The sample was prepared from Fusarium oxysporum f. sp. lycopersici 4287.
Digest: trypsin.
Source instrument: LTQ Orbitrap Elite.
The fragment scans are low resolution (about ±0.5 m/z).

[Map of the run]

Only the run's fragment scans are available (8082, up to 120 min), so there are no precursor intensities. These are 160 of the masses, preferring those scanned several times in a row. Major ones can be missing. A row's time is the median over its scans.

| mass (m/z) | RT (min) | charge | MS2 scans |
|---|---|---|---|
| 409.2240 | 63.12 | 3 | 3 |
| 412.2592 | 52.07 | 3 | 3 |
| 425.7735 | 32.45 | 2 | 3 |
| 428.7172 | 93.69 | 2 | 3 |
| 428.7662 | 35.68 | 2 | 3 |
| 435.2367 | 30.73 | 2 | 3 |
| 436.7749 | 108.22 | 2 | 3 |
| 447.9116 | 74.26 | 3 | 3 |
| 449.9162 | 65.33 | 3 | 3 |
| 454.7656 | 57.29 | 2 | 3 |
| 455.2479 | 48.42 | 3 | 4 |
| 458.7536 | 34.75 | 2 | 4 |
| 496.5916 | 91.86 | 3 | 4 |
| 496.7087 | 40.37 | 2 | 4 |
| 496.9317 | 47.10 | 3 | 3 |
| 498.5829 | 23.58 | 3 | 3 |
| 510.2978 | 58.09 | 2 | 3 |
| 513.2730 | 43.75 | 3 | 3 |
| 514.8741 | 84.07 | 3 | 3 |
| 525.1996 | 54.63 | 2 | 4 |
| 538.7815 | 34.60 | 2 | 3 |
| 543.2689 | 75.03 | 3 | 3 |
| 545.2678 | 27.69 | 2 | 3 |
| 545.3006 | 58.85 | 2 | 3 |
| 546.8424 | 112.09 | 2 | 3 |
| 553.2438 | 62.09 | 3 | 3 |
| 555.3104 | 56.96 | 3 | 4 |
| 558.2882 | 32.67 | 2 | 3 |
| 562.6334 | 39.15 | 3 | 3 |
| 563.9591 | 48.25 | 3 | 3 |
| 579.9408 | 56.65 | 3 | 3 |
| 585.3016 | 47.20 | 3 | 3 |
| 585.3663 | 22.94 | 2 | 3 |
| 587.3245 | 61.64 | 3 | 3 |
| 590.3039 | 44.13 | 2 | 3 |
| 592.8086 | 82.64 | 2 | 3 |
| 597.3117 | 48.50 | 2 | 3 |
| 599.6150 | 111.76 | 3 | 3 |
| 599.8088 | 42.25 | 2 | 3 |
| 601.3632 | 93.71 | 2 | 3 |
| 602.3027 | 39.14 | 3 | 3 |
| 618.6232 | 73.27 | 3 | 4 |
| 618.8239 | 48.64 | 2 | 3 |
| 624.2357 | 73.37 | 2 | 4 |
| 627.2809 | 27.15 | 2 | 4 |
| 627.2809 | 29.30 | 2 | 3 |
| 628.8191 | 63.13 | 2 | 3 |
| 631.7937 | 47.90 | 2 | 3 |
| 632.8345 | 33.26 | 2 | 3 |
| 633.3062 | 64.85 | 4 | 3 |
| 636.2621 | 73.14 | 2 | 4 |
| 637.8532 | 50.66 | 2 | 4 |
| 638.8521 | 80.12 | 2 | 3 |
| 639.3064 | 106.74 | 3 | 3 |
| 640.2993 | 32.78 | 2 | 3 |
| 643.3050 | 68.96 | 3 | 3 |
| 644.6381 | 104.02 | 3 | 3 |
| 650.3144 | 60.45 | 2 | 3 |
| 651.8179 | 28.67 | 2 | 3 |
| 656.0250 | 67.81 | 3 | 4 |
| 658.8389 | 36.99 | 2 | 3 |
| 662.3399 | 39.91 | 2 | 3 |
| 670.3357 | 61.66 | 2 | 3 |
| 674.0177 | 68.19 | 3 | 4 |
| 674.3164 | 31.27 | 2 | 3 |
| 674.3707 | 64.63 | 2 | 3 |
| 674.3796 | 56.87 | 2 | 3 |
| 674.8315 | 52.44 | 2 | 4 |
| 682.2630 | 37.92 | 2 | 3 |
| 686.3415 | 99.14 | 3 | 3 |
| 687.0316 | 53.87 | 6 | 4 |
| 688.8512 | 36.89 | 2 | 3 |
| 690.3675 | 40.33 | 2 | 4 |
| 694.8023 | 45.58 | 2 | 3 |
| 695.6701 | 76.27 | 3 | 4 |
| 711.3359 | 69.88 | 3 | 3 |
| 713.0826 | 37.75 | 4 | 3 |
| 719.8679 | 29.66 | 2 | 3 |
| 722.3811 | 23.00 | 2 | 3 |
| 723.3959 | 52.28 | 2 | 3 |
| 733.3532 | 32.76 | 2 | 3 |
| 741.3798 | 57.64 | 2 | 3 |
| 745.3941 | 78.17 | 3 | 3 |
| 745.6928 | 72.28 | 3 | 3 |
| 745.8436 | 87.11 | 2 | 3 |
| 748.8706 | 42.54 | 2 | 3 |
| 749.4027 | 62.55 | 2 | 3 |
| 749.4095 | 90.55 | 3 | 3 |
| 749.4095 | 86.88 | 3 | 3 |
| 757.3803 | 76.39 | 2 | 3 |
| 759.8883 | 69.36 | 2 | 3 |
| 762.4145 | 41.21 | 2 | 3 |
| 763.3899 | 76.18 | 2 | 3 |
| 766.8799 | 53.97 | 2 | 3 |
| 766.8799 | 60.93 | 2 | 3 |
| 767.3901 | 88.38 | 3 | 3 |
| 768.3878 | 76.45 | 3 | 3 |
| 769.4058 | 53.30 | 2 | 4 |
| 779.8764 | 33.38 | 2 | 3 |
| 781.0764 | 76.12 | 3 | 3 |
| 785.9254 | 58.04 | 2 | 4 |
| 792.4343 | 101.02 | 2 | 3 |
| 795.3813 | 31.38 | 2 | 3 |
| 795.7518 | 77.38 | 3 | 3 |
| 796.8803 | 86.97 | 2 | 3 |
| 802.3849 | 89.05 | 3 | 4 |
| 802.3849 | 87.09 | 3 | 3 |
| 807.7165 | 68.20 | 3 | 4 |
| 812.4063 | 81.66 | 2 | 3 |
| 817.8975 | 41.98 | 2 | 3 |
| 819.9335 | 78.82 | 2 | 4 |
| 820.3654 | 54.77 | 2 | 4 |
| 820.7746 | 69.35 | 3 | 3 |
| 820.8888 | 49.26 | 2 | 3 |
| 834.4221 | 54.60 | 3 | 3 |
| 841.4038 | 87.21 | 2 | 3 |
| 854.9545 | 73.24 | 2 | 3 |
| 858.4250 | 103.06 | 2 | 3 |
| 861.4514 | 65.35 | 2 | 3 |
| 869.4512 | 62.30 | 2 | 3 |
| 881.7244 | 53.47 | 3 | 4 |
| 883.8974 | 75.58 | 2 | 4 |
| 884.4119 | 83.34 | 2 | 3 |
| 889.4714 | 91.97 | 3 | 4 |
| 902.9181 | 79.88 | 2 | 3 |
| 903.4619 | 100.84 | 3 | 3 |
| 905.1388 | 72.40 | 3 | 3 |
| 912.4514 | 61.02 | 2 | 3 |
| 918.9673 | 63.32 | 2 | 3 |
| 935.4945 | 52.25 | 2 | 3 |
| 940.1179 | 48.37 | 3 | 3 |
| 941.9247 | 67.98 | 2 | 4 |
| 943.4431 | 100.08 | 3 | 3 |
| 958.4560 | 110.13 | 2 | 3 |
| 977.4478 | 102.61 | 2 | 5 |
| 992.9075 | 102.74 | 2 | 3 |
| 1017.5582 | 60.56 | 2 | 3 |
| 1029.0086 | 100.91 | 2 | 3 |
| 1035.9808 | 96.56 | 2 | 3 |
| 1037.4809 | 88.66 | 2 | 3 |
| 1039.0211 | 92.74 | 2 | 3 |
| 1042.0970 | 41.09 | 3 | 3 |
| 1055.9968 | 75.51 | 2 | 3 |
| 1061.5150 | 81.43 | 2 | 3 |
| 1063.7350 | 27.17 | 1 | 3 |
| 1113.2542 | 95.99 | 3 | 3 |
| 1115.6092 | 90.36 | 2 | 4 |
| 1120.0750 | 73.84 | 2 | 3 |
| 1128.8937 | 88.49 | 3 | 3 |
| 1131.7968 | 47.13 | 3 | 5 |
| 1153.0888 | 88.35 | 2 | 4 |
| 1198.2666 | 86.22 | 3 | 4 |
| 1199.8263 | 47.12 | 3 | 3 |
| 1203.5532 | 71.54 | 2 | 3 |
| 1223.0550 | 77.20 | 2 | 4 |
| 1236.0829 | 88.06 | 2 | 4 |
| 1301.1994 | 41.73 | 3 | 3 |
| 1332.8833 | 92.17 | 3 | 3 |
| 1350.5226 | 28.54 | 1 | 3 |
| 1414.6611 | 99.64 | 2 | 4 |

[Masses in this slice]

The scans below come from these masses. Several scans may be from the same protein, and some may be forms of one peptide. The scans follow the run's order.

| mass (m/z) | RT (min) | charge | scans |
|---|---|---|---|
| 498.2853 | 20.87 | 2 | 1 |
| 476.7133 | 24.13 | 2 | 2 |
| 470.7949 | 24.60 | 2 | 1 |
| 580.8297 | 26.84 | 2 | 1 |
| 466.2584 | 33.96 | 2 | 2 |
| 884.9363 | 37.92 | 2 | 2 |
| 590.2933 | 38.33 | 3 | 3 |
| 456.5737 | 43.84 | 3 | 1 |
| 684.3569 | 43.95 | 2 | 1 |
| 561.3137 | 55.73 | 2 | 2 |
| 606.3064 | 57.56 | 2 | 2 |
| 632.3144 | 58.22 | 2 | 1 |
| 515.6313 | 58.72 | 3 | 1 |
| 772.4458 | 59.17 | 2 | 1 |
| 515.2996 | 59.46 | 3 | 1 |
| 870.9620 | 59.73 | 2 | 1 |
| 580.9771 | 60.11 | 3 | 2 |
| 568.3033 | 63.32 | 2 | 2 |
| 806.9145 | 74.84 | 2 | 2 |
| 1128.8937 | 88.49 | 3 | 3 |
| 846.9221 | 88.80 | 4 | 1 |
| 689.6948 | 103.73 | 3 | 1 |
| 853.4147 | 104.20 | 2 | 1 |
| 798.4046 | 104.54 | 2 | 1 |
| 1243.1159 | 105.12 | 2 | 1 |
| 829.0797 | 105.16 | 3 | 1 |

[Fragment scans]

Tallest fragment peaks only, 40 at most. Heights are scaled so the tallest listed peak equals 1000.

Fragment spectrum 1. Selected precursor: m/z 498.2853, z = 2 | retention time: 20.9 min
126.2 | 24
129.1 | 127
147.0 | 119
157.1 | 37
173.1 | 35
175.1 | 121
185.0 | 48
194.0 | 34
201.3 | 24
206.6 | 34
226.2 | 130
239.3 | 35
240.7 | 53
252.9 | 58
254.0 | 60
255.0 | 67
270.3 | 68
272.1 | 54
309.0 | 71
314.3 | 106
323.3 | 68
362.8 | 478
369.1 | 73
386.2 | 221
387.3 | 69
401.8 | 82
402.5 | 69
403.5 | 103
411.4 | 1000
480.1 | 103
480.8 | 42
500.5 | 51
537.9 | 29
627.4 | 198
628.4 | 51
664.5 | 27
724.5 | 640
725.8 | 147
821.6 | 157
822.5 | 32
Suggested sequence: SSPPKIPNR (confidence 90%)
Protein: Uncharacterized protein (FOXG_06102, A0A0J9UX47)
Peaks accounted for: a2 (147.0); b2 or y1 (175.1); b3-H2O (254.0); y5++ (314.3); y6++ (362.8); y3 (386.2); y3 13C (387.3); y7++ or b8++ (411.4); y5 (627.4); y5 13C (628.4); y6 (724.5); y7 or b8 (821.6)

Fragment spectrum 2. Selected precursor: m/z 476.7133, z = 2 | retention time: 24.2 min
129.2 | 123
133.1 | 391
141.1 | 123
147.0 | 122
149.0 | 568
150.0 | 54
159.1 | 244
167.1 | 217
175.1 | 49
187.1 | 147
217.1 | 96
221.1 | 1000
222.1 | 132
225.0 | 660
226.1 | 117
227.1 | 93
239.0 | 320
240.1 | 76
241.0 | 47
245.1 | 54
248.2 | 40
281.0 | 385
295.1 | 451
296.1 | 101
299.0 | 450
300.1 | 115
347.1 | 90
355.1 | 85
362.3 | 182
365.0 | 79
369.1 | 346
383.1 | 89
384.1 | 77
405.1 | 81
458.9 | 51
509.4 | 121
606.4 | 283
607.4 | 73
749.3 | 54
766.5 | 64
Suggested sequence: GEC[+57.0215]PFSQK (confidence 85%)
Protein: Peptide hydrolase (FOXG_09102, A0A0J9VAF2)
Peaks accounted for: y1-H2O (129.2); y1 (147.0); a2 (159.1); b2 (187.1); b3 (347.1); y3 (362.3); y4 (509.4); y5 (606.4); y5 13C (607.4); y6-NH3 (749.3); y6 (766.5)

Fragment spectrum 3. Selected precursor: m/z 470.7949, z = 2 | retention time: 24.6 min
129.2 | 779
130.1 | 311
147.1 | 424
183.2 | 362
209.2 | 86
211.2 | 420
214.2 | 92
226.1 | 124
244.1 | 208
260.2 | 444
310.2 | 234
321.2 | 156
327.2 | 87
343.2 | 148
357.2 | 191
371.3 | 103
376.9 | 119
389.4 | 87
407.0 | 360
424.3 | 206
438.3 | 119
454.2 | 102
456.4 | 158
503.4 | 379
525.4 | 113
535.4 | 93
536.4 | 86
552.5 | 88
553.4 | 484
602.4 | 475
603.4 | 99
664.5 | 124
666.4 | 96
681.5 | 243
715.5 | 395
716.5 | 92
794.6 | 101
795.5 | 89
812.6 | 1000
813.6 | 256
Suggested sequence: KPLVNELK (confidence 99%)
Protein: Peptide hydrolase (FOXG_09102, A0A0J9VAF2)
Peaks accounted for: y1-H2O (129.2); y1 (147.1); b2-NH3 (209.2); b2 (226.1); y2 (260.2); b3-H2O (321.2); y3-H2O (371.3); y3 (389.4); y7++ (407.0); b4 (438.3); y4 (503.4); b5-NH3 (535.4); b5 (552.5); y5 (602.4); y5 13C (603.4); b6-NH3 (664.5); b6 (681.5); y6 (715.5); y6 13C (716.5); b7 (794.6); y7 (812.6); y7 13C (813.6)

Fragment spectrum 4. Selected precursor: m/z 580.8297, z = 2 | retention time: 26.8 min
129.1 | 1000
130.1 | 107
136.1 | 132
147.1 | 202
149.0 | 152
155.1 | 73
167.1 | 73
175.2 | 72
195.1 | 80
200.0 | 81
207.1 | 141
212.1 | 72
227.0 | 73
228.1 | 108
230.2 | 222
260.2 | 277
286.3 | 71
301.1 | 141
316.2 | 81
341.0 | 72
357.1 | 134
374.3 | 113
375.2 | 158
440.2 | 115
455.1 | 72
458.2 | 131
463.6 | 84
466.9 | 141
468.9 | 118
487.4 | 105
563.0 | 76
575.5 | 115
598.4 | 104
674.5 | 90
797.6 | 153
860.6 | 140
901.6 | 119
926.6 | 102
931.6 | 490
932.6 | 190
Suggested sequence: TKAGEVTVDLK (confidence 99%)
Protein: Peptide hydrolase (FOXG_09102, A0A0J9VAF2)
Peaks accounted for: y1-H2O (129.1); y1 (147.1); b2-H2O (212.1); b2 (230.2); y2 (260.2); b3 (301.1); b4-NH3 (341.0); y3 (375.2); b5 (487.4); y5 (575.5); y6 (674.5); y8 (860.6); b9 (901.6); y9 (931.6); y9 13C (932.6)

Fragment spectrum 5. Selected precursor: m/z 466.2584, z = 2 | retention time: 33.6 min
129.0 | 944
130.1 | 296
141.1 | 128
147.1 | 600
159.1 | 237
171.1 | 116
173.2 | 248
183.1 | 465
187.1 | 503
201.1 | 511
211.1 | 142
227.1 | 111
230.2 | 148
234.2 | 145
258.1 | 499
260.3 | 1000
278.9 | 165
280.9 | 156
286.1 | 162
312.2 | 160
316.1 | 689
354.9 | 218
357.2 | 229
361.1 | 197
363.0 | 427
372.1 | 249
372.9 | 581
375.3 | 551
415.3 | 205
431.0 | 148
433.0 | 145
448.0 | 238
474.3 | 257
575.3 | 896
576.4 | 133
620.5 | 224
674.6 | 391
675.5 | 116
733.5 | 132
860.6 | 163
Compared with scan 4, this peptide measures about 229.14 Da lighter. Recurring here: that scan's y1, y2, y3, y5, y6 and y8. Shifted by that mass: that scan's b5 to 258.1 (b3 here).
Suggested sequence: AGEVTVDLK (confidence 99%)
Protein: Peptide hydrolase (FOXG_09102, A0A0J9VAF2)
Peaks accounted for: b2 (129.0); y1 (147.1); a3 (230.2); b3 (258.1); y2 (260.3); b4 (357.2); y3 (375.3); y8++ (431.0); y4 (474.3); y5 (575.3); y5 13C (576.4); y6 (674.6); y6 13C (675.5); y8 (860.6)

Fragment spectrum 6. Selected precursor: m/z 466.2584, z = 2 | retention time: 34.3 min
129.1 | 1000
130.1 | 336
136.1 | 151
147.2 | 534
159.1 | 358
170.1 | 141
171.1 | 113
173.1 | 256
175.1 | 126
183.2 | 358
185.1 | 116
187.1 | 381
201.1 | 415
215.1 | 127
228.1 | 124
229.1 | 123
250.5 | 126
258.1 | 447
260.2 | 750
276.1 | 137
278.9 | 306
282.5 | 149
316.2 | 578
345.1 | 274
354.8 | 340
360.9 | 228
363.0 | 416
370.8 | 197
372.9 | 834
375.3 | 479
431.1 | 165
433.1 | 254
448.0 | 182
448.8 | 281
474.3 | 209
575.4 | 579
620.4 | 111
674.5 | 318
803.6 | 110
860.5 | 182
Same precursor as scan 5. The peaks in common include scan 5's b3, y1, y2, y3, y4, y5, y6 and y8.
Suggested sequence: AGEVTVDLK (confidence 99%)
Protein: Peptide hydrolase (FOXG_09102, A0A0J9VAF2)
Peaks accounted for: b2 (129.1); y1 (147.2); b3 (258.1); y2 (260.2); y3 (375.3); y4 (474.3); y5 (575.4); y6 (674.5); y7 (803.6); y8 (860.5)

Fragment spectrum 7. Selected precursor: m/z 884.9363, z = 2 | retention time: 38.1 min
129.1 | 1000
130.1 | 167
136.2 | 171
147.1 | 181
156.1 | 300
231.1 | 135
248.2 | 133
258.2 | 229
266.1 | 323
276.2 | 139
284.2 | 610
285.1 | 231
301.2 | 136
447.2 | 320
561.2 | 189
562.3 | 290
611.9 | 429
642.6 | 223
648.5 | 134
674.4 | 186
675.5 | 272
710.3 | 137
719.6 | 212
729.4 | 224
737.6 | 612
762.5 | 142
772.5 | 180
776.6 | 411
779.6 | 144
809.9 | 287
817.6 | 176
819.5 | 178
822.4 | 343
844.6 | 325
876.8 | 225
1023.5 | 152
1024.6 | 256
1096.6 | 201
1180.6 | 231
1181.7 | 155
Suggested sequence: KFGGEAGVAYDINYHK (confidence 99%)
Protein: Peptide hydrolase (FOXG_09102, A0A0J9VAF2)
Peaks accounted for: y1-H2O (129.1); imm. Y (136.2); y1 (147.1); a2 (248.2); b2-H2O (258.2); y2-H2O (266.1); b2 (276.2); y2 (284.2); y3 (447.2); y4 (561.2); a6 (562.3); y5 (674.4); b8-NH3 (729.4); b9 (817.6); y8 (1023.5); a12 (1180.6)

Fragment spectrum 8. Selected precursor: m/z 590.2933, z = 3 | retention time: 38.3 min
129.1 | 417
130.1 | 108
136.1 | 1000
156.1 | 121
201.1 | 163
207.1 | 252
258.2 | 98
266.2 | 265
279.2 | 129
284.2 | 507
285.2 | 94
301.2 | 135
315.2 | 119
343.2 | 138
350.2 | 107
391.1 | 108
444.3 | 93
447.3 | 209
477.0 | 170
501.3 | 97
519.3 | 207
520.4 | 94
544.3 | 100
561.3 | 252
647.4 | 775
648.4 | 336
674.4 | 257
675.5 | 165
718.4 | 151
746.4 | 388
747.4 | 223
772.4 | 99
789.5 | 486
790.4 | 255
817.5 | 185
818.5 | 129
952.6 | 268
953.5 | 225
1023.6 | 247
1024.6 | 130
Same neutral mass as scan 7, in a different charge state and at about the same time. Shared peaks include scan 7's b9, y2, y3, y4, y5 and y8.
Suggested sequence: KFGGEAGVAYDINYHK (confidence 99%)
Protein: Peptide hydrolase (FOXG_09102, A0A0J9VAF2)
Peaks accounted for: y1-H2O (129.1); imm. Y (136.1); b2-H2O (258.2); y2-H2O (266.2); y2 (284.2); b3-H2O or b7-H2O++ (315.2); y3 (447.3); y7++ (477.0); b5-H2O (501.3); b5 (519.3); b5 13C (520.4); y4-NH3 (544.3); y4 (561.3); b7 (647.4); b7 13C (648.4); y5 (674.4); b8 (746.4); y6-NH3 (772.4); y6 (789.5); y6 13C (790.4); b9 (817.5); y7 (952.6); y8 (1023.6); y8 13C (1024.6)

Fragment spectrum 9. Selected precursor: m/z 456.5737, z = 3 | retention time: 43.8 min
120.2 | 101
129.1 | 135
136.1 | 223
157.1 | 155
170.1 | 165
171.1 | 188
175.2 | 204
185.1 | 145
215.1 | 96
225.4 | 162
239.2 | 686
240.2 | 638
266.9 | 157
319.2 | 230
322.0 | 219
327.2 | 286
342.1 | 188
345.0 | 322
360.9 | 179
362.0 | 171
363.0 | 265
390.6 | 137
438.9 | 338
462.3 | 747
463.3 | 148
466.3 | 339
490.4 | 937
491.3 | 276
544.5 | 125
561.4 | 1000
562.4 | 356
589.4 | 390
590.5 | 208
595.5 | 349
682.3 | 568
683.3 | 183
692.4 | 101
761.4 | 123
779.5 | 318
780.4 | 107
Suggested sequence: RLGYVPSEFSGR (confidence 99%)
Protein: Peptide hydrolase (FOXG_09102, A0A0J9VAF2)
Peaks accounted for: imm. F (120.2); a1 (129.1); imm. Y (136.1); y1-H2O (157.1); y1 (175.2); y3 (319.2); b3 (327.2); y7++ (390.6); y4 (466.3); b4 (490.4); b4 13C (491.3); b5 (589.4); y5 (595.5); y6 (682.3); y6 13C (683.3); y7-H2O (761.4); y7 (779.5); y7 13C (780.4)

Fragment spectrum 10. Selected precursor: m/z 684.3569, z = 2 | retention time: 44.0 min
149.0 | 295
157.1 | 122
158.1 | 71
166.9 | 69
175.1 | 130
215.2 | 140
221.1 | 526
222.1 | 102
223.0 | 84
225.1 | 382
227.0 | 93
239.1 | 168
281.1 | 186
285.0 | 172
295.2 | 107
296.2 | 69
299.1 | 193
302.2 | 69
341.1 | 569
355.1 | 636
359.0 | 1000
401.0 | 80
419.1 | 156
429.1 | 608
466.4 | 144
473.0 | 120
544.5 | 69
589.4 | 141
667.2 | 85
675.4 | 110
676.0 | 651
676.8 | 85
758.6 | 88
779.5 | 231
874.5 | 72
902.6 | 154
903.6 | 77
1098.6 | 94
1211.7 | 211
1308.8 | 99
Same neutral mass as scan 9, in a different charge state and at about the same time. The peaks in common include that scan's b5, y1, y4 and y7.
Suggested sequence: RLGYVPSEFSGR (confidence 90%)
Protein: Peptide hydrolase (FOXG_09102, A0A0J9VAF2)
Peaks accounted for: y1 (175.1); y2-NH3 (215.2); y3-NH3 (302.2); y4 (466.4); b5 (589.4); prec-H2O++ (675.4); y7 (779.5); a8 (874.5); b8 (902.6); b8 13C (903.6); y10 (1098.6); y11 (1211.7)

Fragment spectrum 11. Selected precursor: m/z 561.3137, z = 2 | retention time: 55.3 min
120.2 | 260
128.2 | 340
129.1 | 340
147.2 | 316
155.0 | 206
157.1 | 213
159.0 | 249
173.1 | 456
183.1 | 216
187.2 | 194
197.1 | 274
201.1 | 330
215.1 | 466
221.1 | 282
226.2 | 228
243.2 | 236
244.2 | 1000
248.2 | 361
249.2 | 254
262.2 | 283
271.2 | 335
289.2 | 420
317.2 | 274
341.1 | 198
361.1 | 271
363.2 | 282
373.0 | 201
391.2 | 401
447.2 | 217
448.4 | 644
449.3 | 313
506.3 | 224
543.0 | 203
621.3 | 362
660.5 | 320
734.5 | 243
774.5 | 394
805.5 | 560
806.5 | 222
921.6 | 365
Suggested sequence: VTFNVIAETK (confidence 99%)
Protein: Peptide hydrolase (FOXG_09102, A0A0J9VAF2)
Peaks accounted for: imm. F (120.2); y1 (147.2); a2 (173.1); b2-H2O (183.1); b2 (201.1); y2 (248.2); y4 (448.4); y6 (660.5); y7 (774.5); y8 (921.6)

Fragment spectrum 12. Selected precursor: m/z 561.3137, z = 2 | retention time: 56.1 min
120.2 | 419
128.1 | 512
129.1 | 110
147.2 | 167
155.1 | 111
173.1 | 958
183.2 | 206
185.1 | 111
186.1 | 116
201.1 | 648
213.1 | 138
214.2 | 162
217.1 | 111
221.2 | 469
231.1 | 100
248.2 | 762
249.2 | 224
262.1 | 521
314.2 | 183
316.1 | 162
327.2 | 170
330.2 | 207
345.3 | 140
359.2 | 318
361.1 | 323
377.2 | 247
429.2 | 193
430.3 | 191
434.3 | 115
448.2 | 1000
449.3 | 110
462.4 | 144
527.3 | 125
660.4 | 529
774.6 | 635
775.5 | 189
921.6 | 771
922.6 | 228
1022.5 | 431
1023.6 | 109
The same precursor as scan 11. Recurring here: scan 11's b2, y1, y2, y4, y6, y7 and y8.
Suggested sequence: VTFNVIAETK (confidence 99%)
Protein: Peptide hydrolase (FOXG_09102, A0A0J9VAF2)
Peaks accounted for: imm. F (120.2); y1 (147.2); a2 (173.1); b2-H2O (183.2); b2 (201.1); y2-NH3 (231.1); y2 (248.2); b3-H2O (330.2); y3-H2O (359.2); y3 (377.2); a4 (434.3); y4 (448.2); y4 13C (449.3); b4 (462.4); y6 (660.4); y7 (774.6); y7 13C (775.5); y8 (921.6); y8 13C (922.6); y9 (1022.5); y9 13C (1023.6)

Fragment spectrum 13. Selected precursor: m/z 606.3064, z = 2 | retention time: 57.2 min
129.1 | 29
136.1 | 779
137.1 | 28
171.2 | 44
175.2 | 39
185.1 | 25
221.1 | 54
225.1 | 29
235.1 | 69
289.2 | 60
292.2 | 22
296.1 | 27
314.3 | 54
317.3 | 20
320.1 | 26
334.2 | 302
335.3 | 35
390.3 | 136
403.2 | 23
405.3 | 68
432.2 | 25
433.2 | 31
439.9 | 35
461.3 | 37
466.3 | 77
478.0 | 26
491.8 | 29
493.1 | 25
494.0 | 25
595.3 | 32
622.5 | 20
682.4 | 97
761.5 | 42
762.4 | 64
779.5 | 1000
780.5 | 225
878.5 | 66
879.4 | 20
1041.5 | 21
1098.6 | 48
Compared with scan 10, the neutral mass is about 156.10 Da lighter. The peaks in common include that scan's y1, y4, y7 and y10. Shifted by that mass: that scan's b5 to 433.2 (b4 here).
Suggested sequence: LGYVPSEFSGR (confidence 99%)
Protein: Peptide hydrolase (FOXG_09102, A0A0J9VAF2)
Peaks accounted for: imm. Y (136.1); b2 (171.2); y1 (175.2); b3-NH3 (317.3); b3 (334.2); y7++ (390.3); a4 (405.3); b4 (433.2); y8++ (439.9); y4 (466.3); y5 (595.3); y6 (682.4); y7-H2O (761.5); y7-NH3 (762.4); y7 (779.5); y7 13C (780.5); y8 (878.5); y8 13C (879.4); y10 (1098.6)

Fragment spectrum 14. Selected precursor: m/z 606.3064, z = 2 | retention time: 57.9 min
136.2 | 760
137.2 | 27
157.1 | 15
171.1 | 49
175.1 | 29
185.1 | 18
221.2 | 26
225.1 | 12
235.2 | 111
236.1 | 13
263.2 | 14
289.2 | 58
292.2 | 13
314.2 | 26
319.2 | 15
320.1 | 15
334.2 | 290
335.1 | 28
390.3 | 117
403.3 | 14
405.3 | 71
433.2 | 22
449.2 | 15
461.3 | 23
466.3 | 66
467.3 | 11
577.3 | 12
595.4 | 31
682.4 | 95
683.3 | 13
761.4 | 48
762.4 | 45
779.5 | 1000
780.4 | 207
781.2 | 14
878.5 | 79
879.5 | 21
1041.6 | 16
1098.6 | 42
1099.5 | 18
The same precursor as scan 13. The peaks in common include scan 13's y1, y4, y5, y6, y7, y7++, y8 and y10.
Suggested sequence: LGYVPSEFSGR (confidence 99%)
Protein: Peptide hydrolase (FOXG_09102, A0A0J9VAF2)
Peaks accounted for: imm. Y (136.2); b2 (171.1); y1 (175.1); y5-H2O++ (289.2); b3 (334.2); y7++ (390.3); a4 (405.3); b4 (433.2); y4 (466.3); y4 13C (467.3); y5 (595.4); y6 (682.4); y6 13C (683.3); y7-H2O (761.4); y7 (779.5); y7 13C (780.4); y8 (878.5); y8 13C (879.5); y10 (1098.6); y10 13C (1099.5)

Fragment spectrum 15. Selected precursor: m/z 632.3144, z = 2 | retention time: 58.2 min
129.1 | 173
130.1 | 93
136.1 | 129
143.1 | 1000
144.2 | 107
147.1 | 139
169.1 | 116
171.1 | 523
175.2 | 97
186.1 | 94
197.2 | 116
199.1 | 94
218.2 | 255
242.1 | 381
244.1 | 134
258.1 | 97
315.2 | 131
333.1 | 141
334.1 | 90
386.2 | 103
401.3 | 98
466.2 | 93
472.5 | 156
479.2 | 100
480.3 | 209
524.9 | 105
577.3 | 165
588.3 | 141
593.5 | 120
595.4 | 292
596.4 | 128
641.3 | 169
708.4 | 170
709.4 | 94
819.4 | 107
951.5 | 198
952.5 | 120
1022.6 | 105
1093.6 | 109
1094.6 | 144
Suggested sequence: GIAADQLDFDAK (confidence 99%)
Protein: Uncharacterized protein (FOXG_06102, A0A0J9UX47)
Peaks accounted for: y1-H2O (129.1); a2 (143.1); y1 (147.1); b2 (171.1); y2 (218.2); b3 (242.1); y3-H2O (315.2); y3 (333.1); y4 (480.3); y5-H2O (577.3); y5 (595.4); y5 13C (596.4); y6 (708.4); y6 13C (709.4); y7-NH3 (819.4); y8 (951.5); y8 13C (952.5); y9 (1022.6); y10 (1093.6)

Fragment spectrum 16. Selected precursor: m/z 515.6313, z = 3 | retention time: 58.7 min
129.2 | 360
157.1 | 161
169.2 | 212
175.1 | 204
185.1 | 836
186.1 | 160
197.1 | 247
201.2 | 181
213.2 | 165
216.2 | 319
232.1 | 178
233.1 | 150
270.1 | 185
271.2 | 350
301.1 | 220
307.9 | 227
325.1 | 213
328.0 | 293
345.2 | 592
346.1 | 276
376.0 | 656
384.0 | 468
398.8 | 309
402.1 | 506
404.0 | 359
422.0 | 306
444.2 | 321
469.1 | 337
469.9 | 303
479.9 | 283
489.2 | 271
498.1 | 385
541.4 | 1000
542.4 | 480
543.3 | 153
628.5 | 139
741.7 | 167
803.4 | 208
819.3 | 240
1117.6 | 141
Suggested sequence: LVSKPYDLSPVLGR selected as M+1 (confidence 99%)
Protein: Beta-fructofuranosidase (FOXG_03944, A0A0J9UN64)
Peaks accounted for: y1-H2O (157.1); y1 (175.1); a2 (185.1); b2 (213.2); y2 (232.1); y5++ (271.2); y3 (345.2); b7++ (402.1); y4 (444.2); y5 (541.4); y5 13C (542.4); y6 (628.5); y7 (741.7); b7 (803.4)

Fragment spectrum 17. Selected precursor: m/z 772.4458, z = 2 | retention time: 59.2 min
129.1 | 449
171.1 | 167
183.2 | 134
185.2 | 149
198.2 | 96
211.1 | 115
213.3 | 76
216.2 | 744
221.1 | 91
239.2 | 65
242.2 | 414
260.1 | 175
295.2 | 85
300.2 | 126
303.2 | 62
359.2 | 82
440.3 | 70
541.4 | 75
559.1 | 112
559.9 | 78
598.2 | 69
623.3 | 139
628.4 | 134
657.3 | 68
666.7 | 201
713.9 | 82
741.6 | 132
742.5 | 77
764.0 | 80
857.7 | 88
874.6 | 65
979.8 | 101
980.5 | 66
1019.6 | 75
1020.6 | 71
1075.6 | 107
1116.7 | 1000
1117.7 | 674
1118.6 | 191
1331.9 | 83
Suggested sequence: LVSKPYDLSPVLGR (confidence 99%)
Protein: Beta-fructofuranosidase (FOXG_03944, A0A0J9UN64)
Peaks accounted for: a2 (185.2); b2 (213.3); b3 (300.2); y5 (541.4); y10++ (559.1); y11++ (623.3); y6 (628.4); y12++ (666.7); y7 (741.6); y7 13C (742.5); y9 (1019.6); y10 (1116.7); y10 13C (1117.7); y12 (1331.9)

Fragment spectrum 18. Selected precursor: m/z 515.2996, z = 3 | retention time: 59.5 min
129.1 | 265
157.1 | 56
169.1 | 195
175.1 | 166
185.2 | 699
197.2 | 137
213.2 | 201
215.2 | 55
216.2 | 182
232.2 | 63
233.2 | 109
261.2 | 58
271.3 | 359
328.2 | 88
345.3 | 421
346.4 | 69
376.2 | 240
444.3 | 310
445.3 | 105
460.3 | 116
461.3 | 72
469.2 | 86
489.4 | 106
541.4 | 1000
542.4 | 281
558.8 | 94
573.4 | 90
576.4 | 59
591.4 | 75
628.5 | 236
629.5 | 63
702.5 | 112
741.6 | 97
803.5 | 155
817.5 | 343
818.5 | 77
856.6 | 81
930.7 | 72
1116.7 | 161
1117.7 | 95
Same neutral mass as scan 17, in a different charge state and at about the same time. Shared peaks include scan 17's b2, y5, y6, y7, y10 and y10++.
Suggested sequence: LVSKPYDLSPVLGR (confidence 99%)
Protein: Beta-fructofuranosidase (FOXG_03944, A0A0J9UN64)
Peaks accounted for: y1-H2O (157.1); y1 (175.1); a2 (185.2); b2 (213.2); y2 (232.2); y5++ (271.3); y3-NH3 (328.2); y3 (345.3); y4 (444.3); y4 13C (445.3); y5 (541.4); y5 13C (542.4); y10++ (558.8); b11-H2O++ (591.4); y6 (628.5); y6 13C (629.5); y7 (741.6); b7 (803.5); y8 (856.6); y10 (1116.7); y10 13C (1117.7)

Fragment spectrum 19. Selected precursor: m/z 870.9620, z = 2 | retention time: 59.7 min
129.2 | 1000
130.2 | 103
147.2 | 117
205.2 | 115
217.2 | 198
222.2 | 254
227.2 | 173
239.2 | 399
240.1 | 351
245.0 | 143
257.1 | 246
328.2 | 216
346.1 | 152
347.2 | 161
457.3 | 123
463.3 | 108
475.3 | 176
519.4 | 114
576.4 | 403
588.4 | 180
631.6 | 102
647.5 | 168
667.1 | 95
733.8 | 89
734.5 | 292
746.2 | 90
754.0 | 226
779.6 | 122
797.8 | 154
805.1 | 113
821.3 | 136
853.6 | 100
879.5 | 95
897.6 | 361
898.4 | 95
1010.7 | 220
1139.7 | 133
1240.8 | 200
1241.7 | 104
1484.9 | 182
Suggested sequence: KQPFTELYSAGTASLK (confidence 99%)
Protein: Peptide hydrolase (FOXG_09102, A0A0J9VAF2)
Peaks accounted for: y1-H2O (129.2); y1 (147.2); b2-H2O (239.2); b2 (257.1); y3 (347.2); y5 (519.4); y6 (576.4); y7 (647.5); y8 (734.5); y9-H2O (879.5); y9 (897.6); y9 13C (898.4); y10 (1010.7); y11 (1139.7); y12 (1240.8); y12 13C (1241.7); y14 (1484.9)

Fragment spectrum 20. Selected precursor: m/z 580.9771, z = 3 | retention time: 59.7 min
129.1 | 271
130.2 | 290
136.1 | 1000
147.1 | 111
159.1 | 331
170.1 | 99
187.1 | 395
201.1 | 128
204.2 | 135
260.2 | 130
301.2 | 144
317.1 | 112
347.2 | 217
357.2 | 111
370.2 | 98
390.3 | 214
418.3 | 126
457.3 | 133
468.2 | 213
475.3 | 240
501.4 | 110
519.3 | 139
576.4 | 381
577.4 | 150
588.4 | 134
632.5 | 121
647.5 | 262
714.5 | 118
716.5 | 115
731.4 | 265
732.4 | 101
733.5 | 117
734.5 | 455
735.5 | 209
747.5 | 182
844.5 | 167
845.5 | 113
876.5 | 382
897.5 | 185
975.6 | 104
Same neutral mass as scan 19, at another charge and at about the same time. The peaks in common include that scan's y1, y3, y5, y6, y7, y8 and y9.
Suggested sequence: KQPFTELYSAGTASLK (confidence 99%)
Protein: Peptide hydrolase (FOXG_09102, A0A0J9VAF2)
Peaks accounted for: y1-H2O or b2++ (129.1); y1-NH3 (130.2); imm. Y (136.1); y1 (147.1); y2 or y5++ (260.2); y3 (347.2); y4 (418.3); b4 (501.4); y5 (519.3); y6 (576.4); y6 13C (577.4); y7 (647.5); b6-NH3 (714.5); y8-H2O (716.5); b6 (731.4); b6 13C (732.4); y8 (734.5); y8 13C (735.5); b7 (844.5); b7 13C (845.5); y9 (897.5)

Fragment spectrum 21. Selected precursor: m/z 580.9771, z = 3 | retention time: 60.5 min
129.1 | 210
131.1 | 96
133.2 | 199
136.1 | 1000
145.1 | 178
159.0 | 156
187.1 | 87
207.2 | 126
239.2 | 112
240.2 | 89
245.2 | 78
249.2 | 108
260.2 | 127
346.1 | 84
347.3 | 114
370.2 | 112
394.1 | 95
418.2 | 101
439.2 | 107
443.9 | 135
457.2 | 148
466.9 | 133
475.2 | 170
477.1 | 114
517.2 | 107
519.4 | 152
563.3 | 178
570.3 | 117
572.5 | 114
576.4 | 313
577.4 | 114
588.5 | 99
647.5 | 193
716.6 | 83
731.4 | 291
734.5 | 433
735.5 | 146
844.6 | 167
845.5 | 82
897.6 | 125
Same precursor as scan 20. Recurring here: that scan's b7, y3, y4, y5, y6, y7, y8 and y9.
Suggested sequence: KQPFTELYSAGTASLK (confidence 99%)
Protein: Peptide hydrolase (FOXG_09102, A0A0J9VAF2)
Peaks accounted for: b2++ or y1-H2O (129.1); imm. Y (136.1); b2-H2O (239.2); y2 or y5++ (260.2); y3 (347.3); y4 (418.2); y5 (519.4); y11++ (570.3); y6 (576.4); y6 13C (577.4); y7 (647.5); b6 (731.4); y8 (734.5); y8 13C (735.5); b7 (844.6); b7 13C (845.5); y9 (897.6)

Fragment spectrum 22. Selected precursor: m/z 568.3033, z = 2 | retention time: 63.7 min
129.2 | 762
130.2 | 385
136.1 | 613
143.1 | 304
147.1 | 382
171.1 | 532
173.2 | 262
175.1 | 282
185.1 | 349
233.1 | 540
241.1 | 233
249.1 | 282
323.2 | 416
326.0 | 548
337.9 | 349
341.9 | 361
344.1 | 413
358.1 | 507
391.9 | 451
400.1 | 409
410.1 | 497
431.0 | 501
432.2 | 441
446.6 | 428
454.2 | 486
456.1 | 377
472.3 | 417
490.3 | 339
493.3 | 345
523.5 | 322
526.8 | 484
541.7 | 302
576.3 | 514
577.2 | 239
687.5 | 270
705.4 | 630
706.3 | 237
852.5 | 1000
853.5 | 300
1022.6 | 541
Suggested sequence: IGIFESDNLK (confidence 98%)
Protein: Beta-fructofuranosidase (FOXG_03944, A0A0J9UN64)
Peaks accounted for: y1-H2O (129.2); a2 (143.1); y1 (147.1); b2 (171.1); y5 (576.3); y5 13C (577.2); y6-H2O (687.5); y6 (705.4); y6 13C (706.3); y7 (852.5); y7 13C (853.5); y9 (1022.6)

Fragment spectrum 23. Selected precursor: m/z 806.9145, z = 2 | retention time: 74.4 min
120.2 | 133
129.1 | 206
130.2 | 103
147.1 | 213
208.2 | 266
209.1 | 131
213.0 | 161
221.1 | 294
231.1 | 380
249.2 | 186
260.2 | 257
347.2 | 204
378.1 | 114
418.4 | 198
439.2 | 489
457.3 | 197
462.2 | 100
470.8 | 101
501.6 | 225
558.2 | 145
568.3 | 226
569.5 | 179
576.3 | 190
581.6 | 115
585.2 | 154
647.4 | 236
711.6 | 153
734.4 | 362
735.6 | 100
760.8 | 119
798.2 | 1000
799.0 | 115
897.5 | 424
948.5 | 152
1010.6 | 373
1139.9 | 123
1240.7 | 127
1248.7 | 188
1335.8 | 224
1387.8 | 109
Against scan 19, this peptide measures about 128.10 Da lighter. Shared peaks include that scan's y1, y3, y6, y7, y8, y9, y10 and y12.
Suggested sequence: QPFTELYSAGTASLK (confidence 99%)
Protein: Peptide hydrolase (FOXG_09102, A0A0J9VAF2)
Peaks accounted for: imm. F (120.2); y1-H2O (129.1); y1 (147.1); b2-H2O (208.2); y2 (260.2); y3 (347.2); y4 (418.4); b4-NH3 (457.3); y6-H2O (558.2); y6 (576.3); b5-H2O (585.2); y7 (647.4); y8 (734.4); prec-H2O++ (798.2); y9 (897.5); b8-H2O (948.5); y10 (1010.6); y12 (1240.7); b12-H2O (1248.7); y13 (1387.8)

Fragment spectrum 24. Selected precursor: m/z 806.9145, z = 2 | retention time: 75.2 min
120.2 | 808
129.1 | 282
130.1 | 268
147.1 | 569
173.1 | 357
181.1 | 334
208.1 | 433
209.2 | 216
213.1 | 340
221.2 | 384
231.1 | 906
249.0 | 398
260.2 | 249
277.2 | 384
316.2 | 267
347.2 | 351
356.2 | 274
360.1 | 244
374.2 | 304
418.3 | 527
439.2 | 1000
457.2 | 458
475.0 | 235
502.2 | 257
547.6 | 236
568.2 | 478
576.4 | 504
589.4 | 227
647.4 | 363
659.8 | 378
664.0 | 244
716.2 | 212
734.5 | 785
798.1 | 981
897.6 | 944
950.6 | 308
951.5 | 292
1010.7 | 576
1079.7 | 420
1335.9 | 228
Same precursor as scan 23. Recurring here: scan 23's y2, y3, y4, y6, y7, y8, y9 and y10.
Suggested sequence: QPFTELYSAGTASLK (confidence 99%)
Protein: Peptide hydrolase (FOXG_09102, A0A0J9VAF2)
Peaks accounted for: imm. F (120.2); y1-H2O (129.1); y1 (147.1); b2-H2O (208.1); y2 (260.2); y3 (347.2); b3-NH3 (356.2); y4 (418.3); b4-NH3 (457.2); y6 (576.4); y7 (647.4); b6 (716.2); y8 (734.5); prec-H2O++ (798.1); y9 (897.6); y10 (1010.7)

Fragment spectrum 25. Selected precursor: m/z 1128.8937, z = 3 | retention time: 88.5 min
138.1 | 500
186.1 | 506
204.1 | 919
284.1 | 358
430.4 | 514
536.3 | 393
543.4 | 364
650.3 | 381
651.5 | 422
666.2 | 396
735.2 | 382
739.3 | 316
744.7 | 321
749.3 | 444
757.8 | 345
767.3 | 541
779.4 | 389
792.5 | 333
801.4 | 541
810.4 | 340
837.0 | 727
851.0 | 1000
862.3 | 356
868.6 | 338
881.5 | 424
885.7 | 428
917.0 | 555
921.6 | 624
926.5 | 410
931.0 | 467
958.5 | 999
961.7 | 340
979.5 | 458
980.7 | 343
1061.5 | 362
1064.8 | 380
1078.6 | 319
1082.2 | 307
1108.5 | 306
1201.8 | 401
Suggested sequence: EGDHDNVLVVGGHSDSVAAGPGINDDGSGIIGILK (confidence 60%)
Protein: Peptide hydrolase (FOXG_09102, A0A0J9VAF2), if the peptide is right
Peaks accounted for: y4 (430.4); y5 (543.4); y15++ (735.2); b7 (767.3); b9 (979.5); b9 13C (980.7); b10 (1078.6); y12 (1201.8)

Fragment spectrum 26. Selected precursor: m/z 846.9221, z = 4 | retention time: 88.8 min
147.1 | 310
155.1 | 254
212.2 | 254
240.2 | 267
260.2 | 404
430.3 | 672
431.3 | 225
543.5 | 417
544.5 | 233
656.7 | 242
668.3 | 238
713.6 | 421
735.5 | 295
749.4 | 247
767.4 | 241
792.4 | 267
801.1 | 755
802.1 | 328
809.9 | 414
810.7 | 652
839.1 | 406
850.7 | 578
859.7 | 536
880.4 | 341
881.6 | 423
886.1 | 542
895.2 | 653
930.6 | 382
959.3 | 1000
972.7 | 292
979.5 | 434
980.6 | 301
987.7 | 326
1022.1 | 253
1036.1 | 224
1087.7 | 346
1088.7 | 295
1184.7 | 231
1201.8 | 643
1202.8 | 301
Suggested sequence: EGDHDNVLVVGGHSDSVAAGPGINDDGSGIIGILK (confidence 99%)
Protein: Peptide hydrolase (FOXG_09102, A0A0J9VAF2)
Peaks accounted for: y1 (147.1); y2 (260.2); y4 (430.3); y4 13C (431.3); y5 (543.5); b6 (668.3); y7 (713.6); b7-H2O (749.4); b7 (767.4); b16++ (809.9); b17++ (859.7); b8 (880.4); b18++ (895.2); b19++ (930.6); b20++ (959.3); y10 (972.7); b9 (979.5); b9 13C (980.6); b22++ (1036.1); y11 (1087.7); y11 13C (1088.7); y12-NH3 (1184.7); y12 (1201.8); y12 13C (1202.8)

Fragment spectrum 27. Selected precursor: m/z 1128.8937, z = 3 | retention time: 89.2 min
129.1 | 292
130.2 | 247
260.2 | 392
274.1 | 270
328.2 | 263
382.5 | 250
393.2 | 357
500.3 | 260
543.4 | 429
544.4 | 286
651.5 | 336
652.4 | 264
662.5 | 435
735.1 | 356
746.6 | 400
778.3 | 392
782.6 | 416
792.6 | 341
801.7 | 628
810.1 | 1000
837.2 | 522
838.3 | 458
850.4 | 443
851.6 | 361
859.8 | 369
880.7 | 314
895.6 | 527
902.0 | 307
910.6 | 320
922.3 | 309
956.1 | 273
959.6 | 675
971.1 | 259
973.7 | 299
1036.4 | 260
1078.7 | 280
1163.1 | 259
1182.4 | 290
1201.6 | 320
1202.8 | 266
The same neutral mass as scan 26, in a different charge state and at about the same time. Shared peaks include that scan's b16++, b17++, b22++, y2, y5 and y12.
Suggested sequence: EGDHDNVLVVGGHSDSVAAGPGINDDGSGIIGILK (confidence 90%)
Protein: Peptide hydrolase (FOXG_09102, A0A0J9VAF2)
Peaks accounted for: y1-H2O (129.1); y2 (260.2); a3 (274.1); y5 (543.4); y15++ (735.1); b16++ (810.1); b17-H2O++ (850.4); b17++ (859.8); b29+++ (910.6); b22++ (1036.4); b10 (1078.7); y12 (1201.6)

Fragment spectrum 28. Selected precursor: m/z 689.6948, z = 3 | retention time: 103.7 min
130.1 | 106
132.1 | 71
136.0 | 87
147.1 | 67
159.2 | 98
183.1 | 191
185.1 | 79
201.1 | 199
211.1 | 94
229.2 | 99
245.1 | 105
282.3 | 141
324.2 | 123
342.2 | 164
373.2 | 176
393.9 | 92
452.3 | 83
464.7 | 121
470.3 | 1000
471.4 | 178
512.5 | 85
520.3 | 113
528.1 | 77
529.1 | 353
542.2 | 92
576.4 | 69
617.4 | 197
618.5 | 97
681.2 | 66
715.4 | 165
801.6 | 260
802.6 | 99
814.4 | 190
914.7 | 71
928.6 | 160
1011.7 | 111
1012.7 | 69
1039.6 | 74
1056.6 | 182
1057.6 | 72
Suggested sequence: DLYHWVNQPIALFPPEK (confidence 99%)
Protein: Beta-fructofuranosidase (FOXG_03944, A0A0J9UN64)
Peaks accounted for: y1-NH3 (130.1); imm. Y (136.0); y1 (147.1); imm. W (159.2); a2 (201.1); b2-H2O (211.1); b2 (229.2); y3 (373.2); y4-H2O (452.3); y4 (470.3); y4 13C (471.4); b8++ (529.1); y5 (617.4); y5 13C (618.5); b5 (715.4); y7 (801.6); y7 13C (802.6); b6 (814.4); y8 (914.7); b7 (928.6); y9 (1011.7); y9 13C (1012.7); b8-NH3 (1039.6); b8 (1056.6); b8 13C (1057.6)

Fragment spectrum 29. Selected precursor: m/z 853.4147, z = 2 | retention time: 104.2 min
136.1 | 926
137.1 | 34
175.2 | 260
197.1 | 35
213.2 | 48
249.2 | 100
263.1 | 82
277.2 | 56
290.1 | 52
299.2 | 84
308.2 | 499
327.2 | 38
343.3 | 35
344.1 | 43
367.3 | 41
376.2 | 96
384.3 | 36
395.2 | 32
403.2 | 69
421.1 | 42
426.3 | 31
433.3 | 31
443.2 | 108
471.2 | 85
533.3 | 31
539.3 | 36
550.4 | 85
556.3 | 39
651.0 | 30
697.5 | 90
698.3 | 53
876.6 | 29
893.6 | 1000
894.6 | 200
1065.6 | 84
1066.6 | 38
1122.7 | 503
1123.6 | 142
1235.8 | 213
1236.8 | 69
Suggested sequence: SGYYLGGDPVFFLDR (confidence 99%)
Protein: Beta-fructofuranosidase (FOXG_03944, A0A0J9UN64)
Peaks accounted for: imm. Y (136.1); y1 (175.2); b3 (308.2); y3 (403.2); a4 (443.2); b4 (471.2); y4 (550.4); a5 (556.3); y5 (697.5); y7-NH3 (876.6); y7 (893.6); y7 13C (894.6); y9 (1065.6); y9 13C (1066.6); y10 (1122.7); y10 13C (1123.6); y11 (1235.8); y11 13C (1236.8)

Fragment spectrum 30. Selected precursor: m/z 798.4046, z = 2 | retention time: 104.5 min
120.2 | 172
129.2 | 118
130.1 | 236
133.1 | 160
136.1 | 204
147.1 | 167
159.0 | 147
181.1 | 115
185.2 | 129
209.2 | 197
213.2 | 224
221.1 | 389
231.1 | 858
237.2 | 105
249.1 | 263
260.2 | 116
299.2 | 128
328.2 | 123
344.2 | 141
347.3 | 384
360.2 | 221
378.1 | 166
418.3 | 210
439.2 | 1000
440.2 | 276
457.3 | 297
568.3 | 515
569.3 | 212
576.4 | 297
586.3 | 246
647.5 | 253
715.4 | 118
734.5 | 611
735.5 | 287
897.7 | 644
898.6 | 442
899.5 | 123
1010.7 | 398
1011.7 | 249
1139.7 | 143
Against scan 23, the neutral mass is about 17.02 Da lighter. The peaks in common include that scan's y2, y3, y4, y6, y7, y8, y9 and y10.
Suggested sequence: [-17.0265]-QPFTELYSAGTASLK (confidence 99%)
Protein: Peptide hydrolase (FOXG_09102, A0A0J9VAF2)
Peaks accounted for: imm. F (120.2); y1-H2O (129.2); y1-NH3 (130.1); imm. Y (136.1); y1 (147.1); a2 (181.1); b2 (209.2); y2 (260.2); a3 (328.2); y3 (347.3); y4 (418.3); b4-H2O (439.2); b4 (457.3); b5-H2O (568.3); y6 (576.4); b5 (586.3); y7 (647.5); y8 (734.5); y8 13C (735.5); y9 (897.7); y9 13C (898.6); y10 (1010.7); y10 13C (1011.7); y11 (1139.7)

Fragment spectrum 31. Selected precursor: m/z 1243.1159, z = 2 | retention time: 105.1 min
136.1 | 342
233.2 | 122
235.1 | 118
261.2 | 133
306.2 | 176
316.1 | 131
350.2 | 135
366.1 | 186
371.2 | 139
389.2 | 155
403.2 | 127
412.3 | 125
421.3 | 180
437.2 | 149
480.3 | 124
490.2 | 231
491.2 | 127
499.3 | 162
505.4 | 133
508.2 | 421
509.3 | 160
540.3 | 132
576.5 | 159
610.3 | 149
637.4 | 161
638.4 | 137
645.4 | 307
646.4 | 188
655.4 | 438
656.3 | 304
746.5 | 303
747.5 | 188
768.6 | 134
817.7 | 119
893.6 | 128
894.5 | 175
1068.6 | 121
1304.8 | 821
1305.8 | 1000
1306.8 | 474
Suggested sequence: SDYAAFIENGIPSGGLFTGAEQLK (confidence 90%)
Protein: Peptide hydrolase (FOXG_09102, A0A0J9VAF2)
Peaks accounted for: imm. Y (136.1); b3 (366.1); y3-NH3 (371.2); b4 (437.2); a5 (480.3); b5-H2O (490.2); y4-H2O (499.3); b5 (508.2); b5 13C (509.3); b6-H2O (637.4); y6 (645.4); b6 (655.4); y7 (746.5); y7 13C (747.5); b7 (768.6); y8 (893.6); b10 (1068.6); y13 (1304.8)

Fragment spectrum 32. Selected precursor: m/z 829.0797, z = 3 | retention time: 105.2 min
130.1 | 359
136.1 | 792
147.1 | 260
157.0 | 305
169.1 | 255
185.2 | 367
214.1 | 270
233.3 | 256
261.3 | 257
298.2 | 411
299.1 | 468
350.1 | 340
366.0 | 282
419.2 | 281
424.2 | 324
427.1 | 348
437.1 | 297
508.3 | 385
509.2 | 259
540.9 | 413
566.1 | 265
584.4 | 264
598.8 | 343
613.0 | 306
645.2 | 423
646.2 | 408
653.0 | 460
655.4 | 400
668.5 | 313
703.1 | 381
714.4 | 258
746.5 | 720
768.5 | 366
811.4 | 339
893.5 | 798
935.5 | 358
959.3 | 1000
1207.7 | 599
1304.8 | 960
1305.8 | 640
Same neutral mass as scan 31, in a different charge state and at about the same time. Shared peaks include that scan's b3, b4, b5, b6, b7, y7, y8 and y13.
Suggested sequence: SDYAAFIENGIPSGGLFTGAEQLK (confidence 90%)
Protein: Peptide hydrolase (FOXG_09102, A0A0J9VAF2)
Peaks accounted for: imm. Y (136.1); y1 (147.1); b2-H2O (185.2); b3 (366.0); b4-H2O (419.2); b4 (437.1); b5 (508.3); y13++ (653.0); b6 (655.4); b14-H2O++ (703.1); y7 (746.5); b7 (768.5); y8 (893.5); y12 (1207.7); y13 (1304.8); y13 13C (1305.8)

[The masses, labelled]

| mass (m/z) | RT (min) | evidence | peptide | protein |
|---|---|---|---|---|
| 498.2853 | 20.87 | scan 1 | SSPPKIPNR | Uncharacterized protein (A0A0J9UX47) |
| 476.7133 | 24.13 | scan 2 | GEC[+57.0215]PFSQK | Peptide hydrolase (A0A0J9VAF2) |
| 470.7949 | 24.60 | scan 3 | KPLVNELK | Peptide hydrolase (A0A0J9VAF2) |
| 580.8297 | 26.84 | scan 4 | TKAGEVTVDLK | Peptide hydrolase (A0A0J9VAF2) |
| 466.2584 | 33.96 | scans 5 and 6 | AGEVTVDLK | Peptide hydrolase (A0A0J9VAF2) |
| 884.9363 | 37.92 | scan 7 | KFGGEAGVAYDINYHK | Peptide hydrolase (A0A0J9VAF2) |
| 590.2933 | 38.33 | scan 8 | KFGGEAGVAYDINYHK | Peptide hydrolase (A0A0J9VAF2) |
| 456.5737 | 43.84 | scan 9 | RLGYVPSEFSGR | Peptide hydrolase (A0A0J9VAF2) |
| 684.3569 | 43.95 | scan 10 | RLGYVPSEFSGR | Peptide hydrolase (A0A0J9VAF2) |
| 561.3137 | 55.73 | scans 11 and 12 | VTFNVIAETK | Peptide hydrolase (A0A0J9VAF2) |
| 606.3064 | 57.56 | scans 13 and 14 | LGYVPSEFSGR | Peptide hydrolase (A0A0J9VAF2) |
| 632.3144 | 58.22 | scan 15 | GIAADQLDFDAK | Uncharacterized protein (A0A0J9UX47) |
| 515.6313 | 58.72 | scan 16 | LVSKPYDLSPVLGR selected as M+1 | Beta-fructofuranosidase (A0A0J9UN64) |
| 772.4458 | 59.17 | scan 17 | LVSKPYDLSPVLGR | Beta-fructofuranosidase (A0A0J9UN64) |
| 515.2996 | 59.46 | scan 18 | LVSKPYDLSPVLGR | Beta-fructofuranosidase (A0A0J9UN64) |
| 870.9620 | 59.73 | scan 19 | KQPFTELYSAGTASLK | Peptide hydrolase (A0A0J9VAF2) |
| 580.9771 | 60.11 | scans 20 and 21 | KQPFTELYSAGTASLK | Peptide hydrolase (A0A0J9VAF2) |
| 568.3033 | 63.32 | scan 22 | IGIFESDNLK | Beta-fructofuranosidase (A0A0J9UN64) |
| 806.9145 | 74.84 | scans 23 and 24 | QPFTELYSAGTASLK | Peptide hydrolase (A0A0J9VAF2) |
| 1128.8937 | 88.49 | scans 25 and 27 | EGDHDNVLVVGGHSDSVAAGPGINDDGSGIIGILK | Peptide hydrolase (A0A0J9VAF2) |
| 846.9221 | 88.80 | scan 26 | EGDHDNVLVVGGHSDSVAAGPGINDDGSGIIGILK | Peptide hydrolase (A0A0J9VAF2) |
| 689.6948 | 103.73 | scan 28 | DLYHWVNQPIALFPPEK | Beta-fructofuranosidase (A0A0J9UN64) |
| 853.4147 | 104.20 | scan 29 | SGYYLGGDPVFFLDR | Beta-fructofuranosidase (A0A0J9UN64) |
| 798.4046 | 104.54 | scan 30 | [-17.0265]-QPFTELYSAGTASLK | Peptide hydrolase (A0A0J9VAF2) |
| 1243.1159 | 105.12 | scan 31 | SDYAAFIENGIPSGGLFTGAEQLK | Peptide hydrolase (A0A0J9VAF2) |
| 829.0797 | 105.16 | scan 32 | SDYAAFIENGIPSGGLFTGAEQLK | Peptide hydrolase (A0A0J9VAF2) |

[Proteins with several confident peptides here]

- Scans 1 and 15: 2 peptides of Uncharacterized protein (FOXG_06102, A0A0J9UX47). These scans cover residues 854-865 and 911-919 of its 1367 residues.
- Scans 2, 3, 4, 5, 6, 7, 8, 9, 10, 11, 12, 13, 14, 19, 20, 21, 23, 24, 26, 27, 30, 31 and 32: 12 peptides of Peptide hydrolase (FOXG_09102, A0A0J9VAF2). These scans cover residues 20-27, 83-98, 148-155, 206-216, 225-269, 364-399 and 406-421 of its 491 residues. Scan 25 may belong here too.
- Scans 16, 17, 18, 22, 28 and 29: 4 peptides of Beta-fructofuranosidase (FOXG_03944, A0A0J9UN64). These scans cover residues 92-108, 201-210, 354-367 and 427-441 of its 546 residues.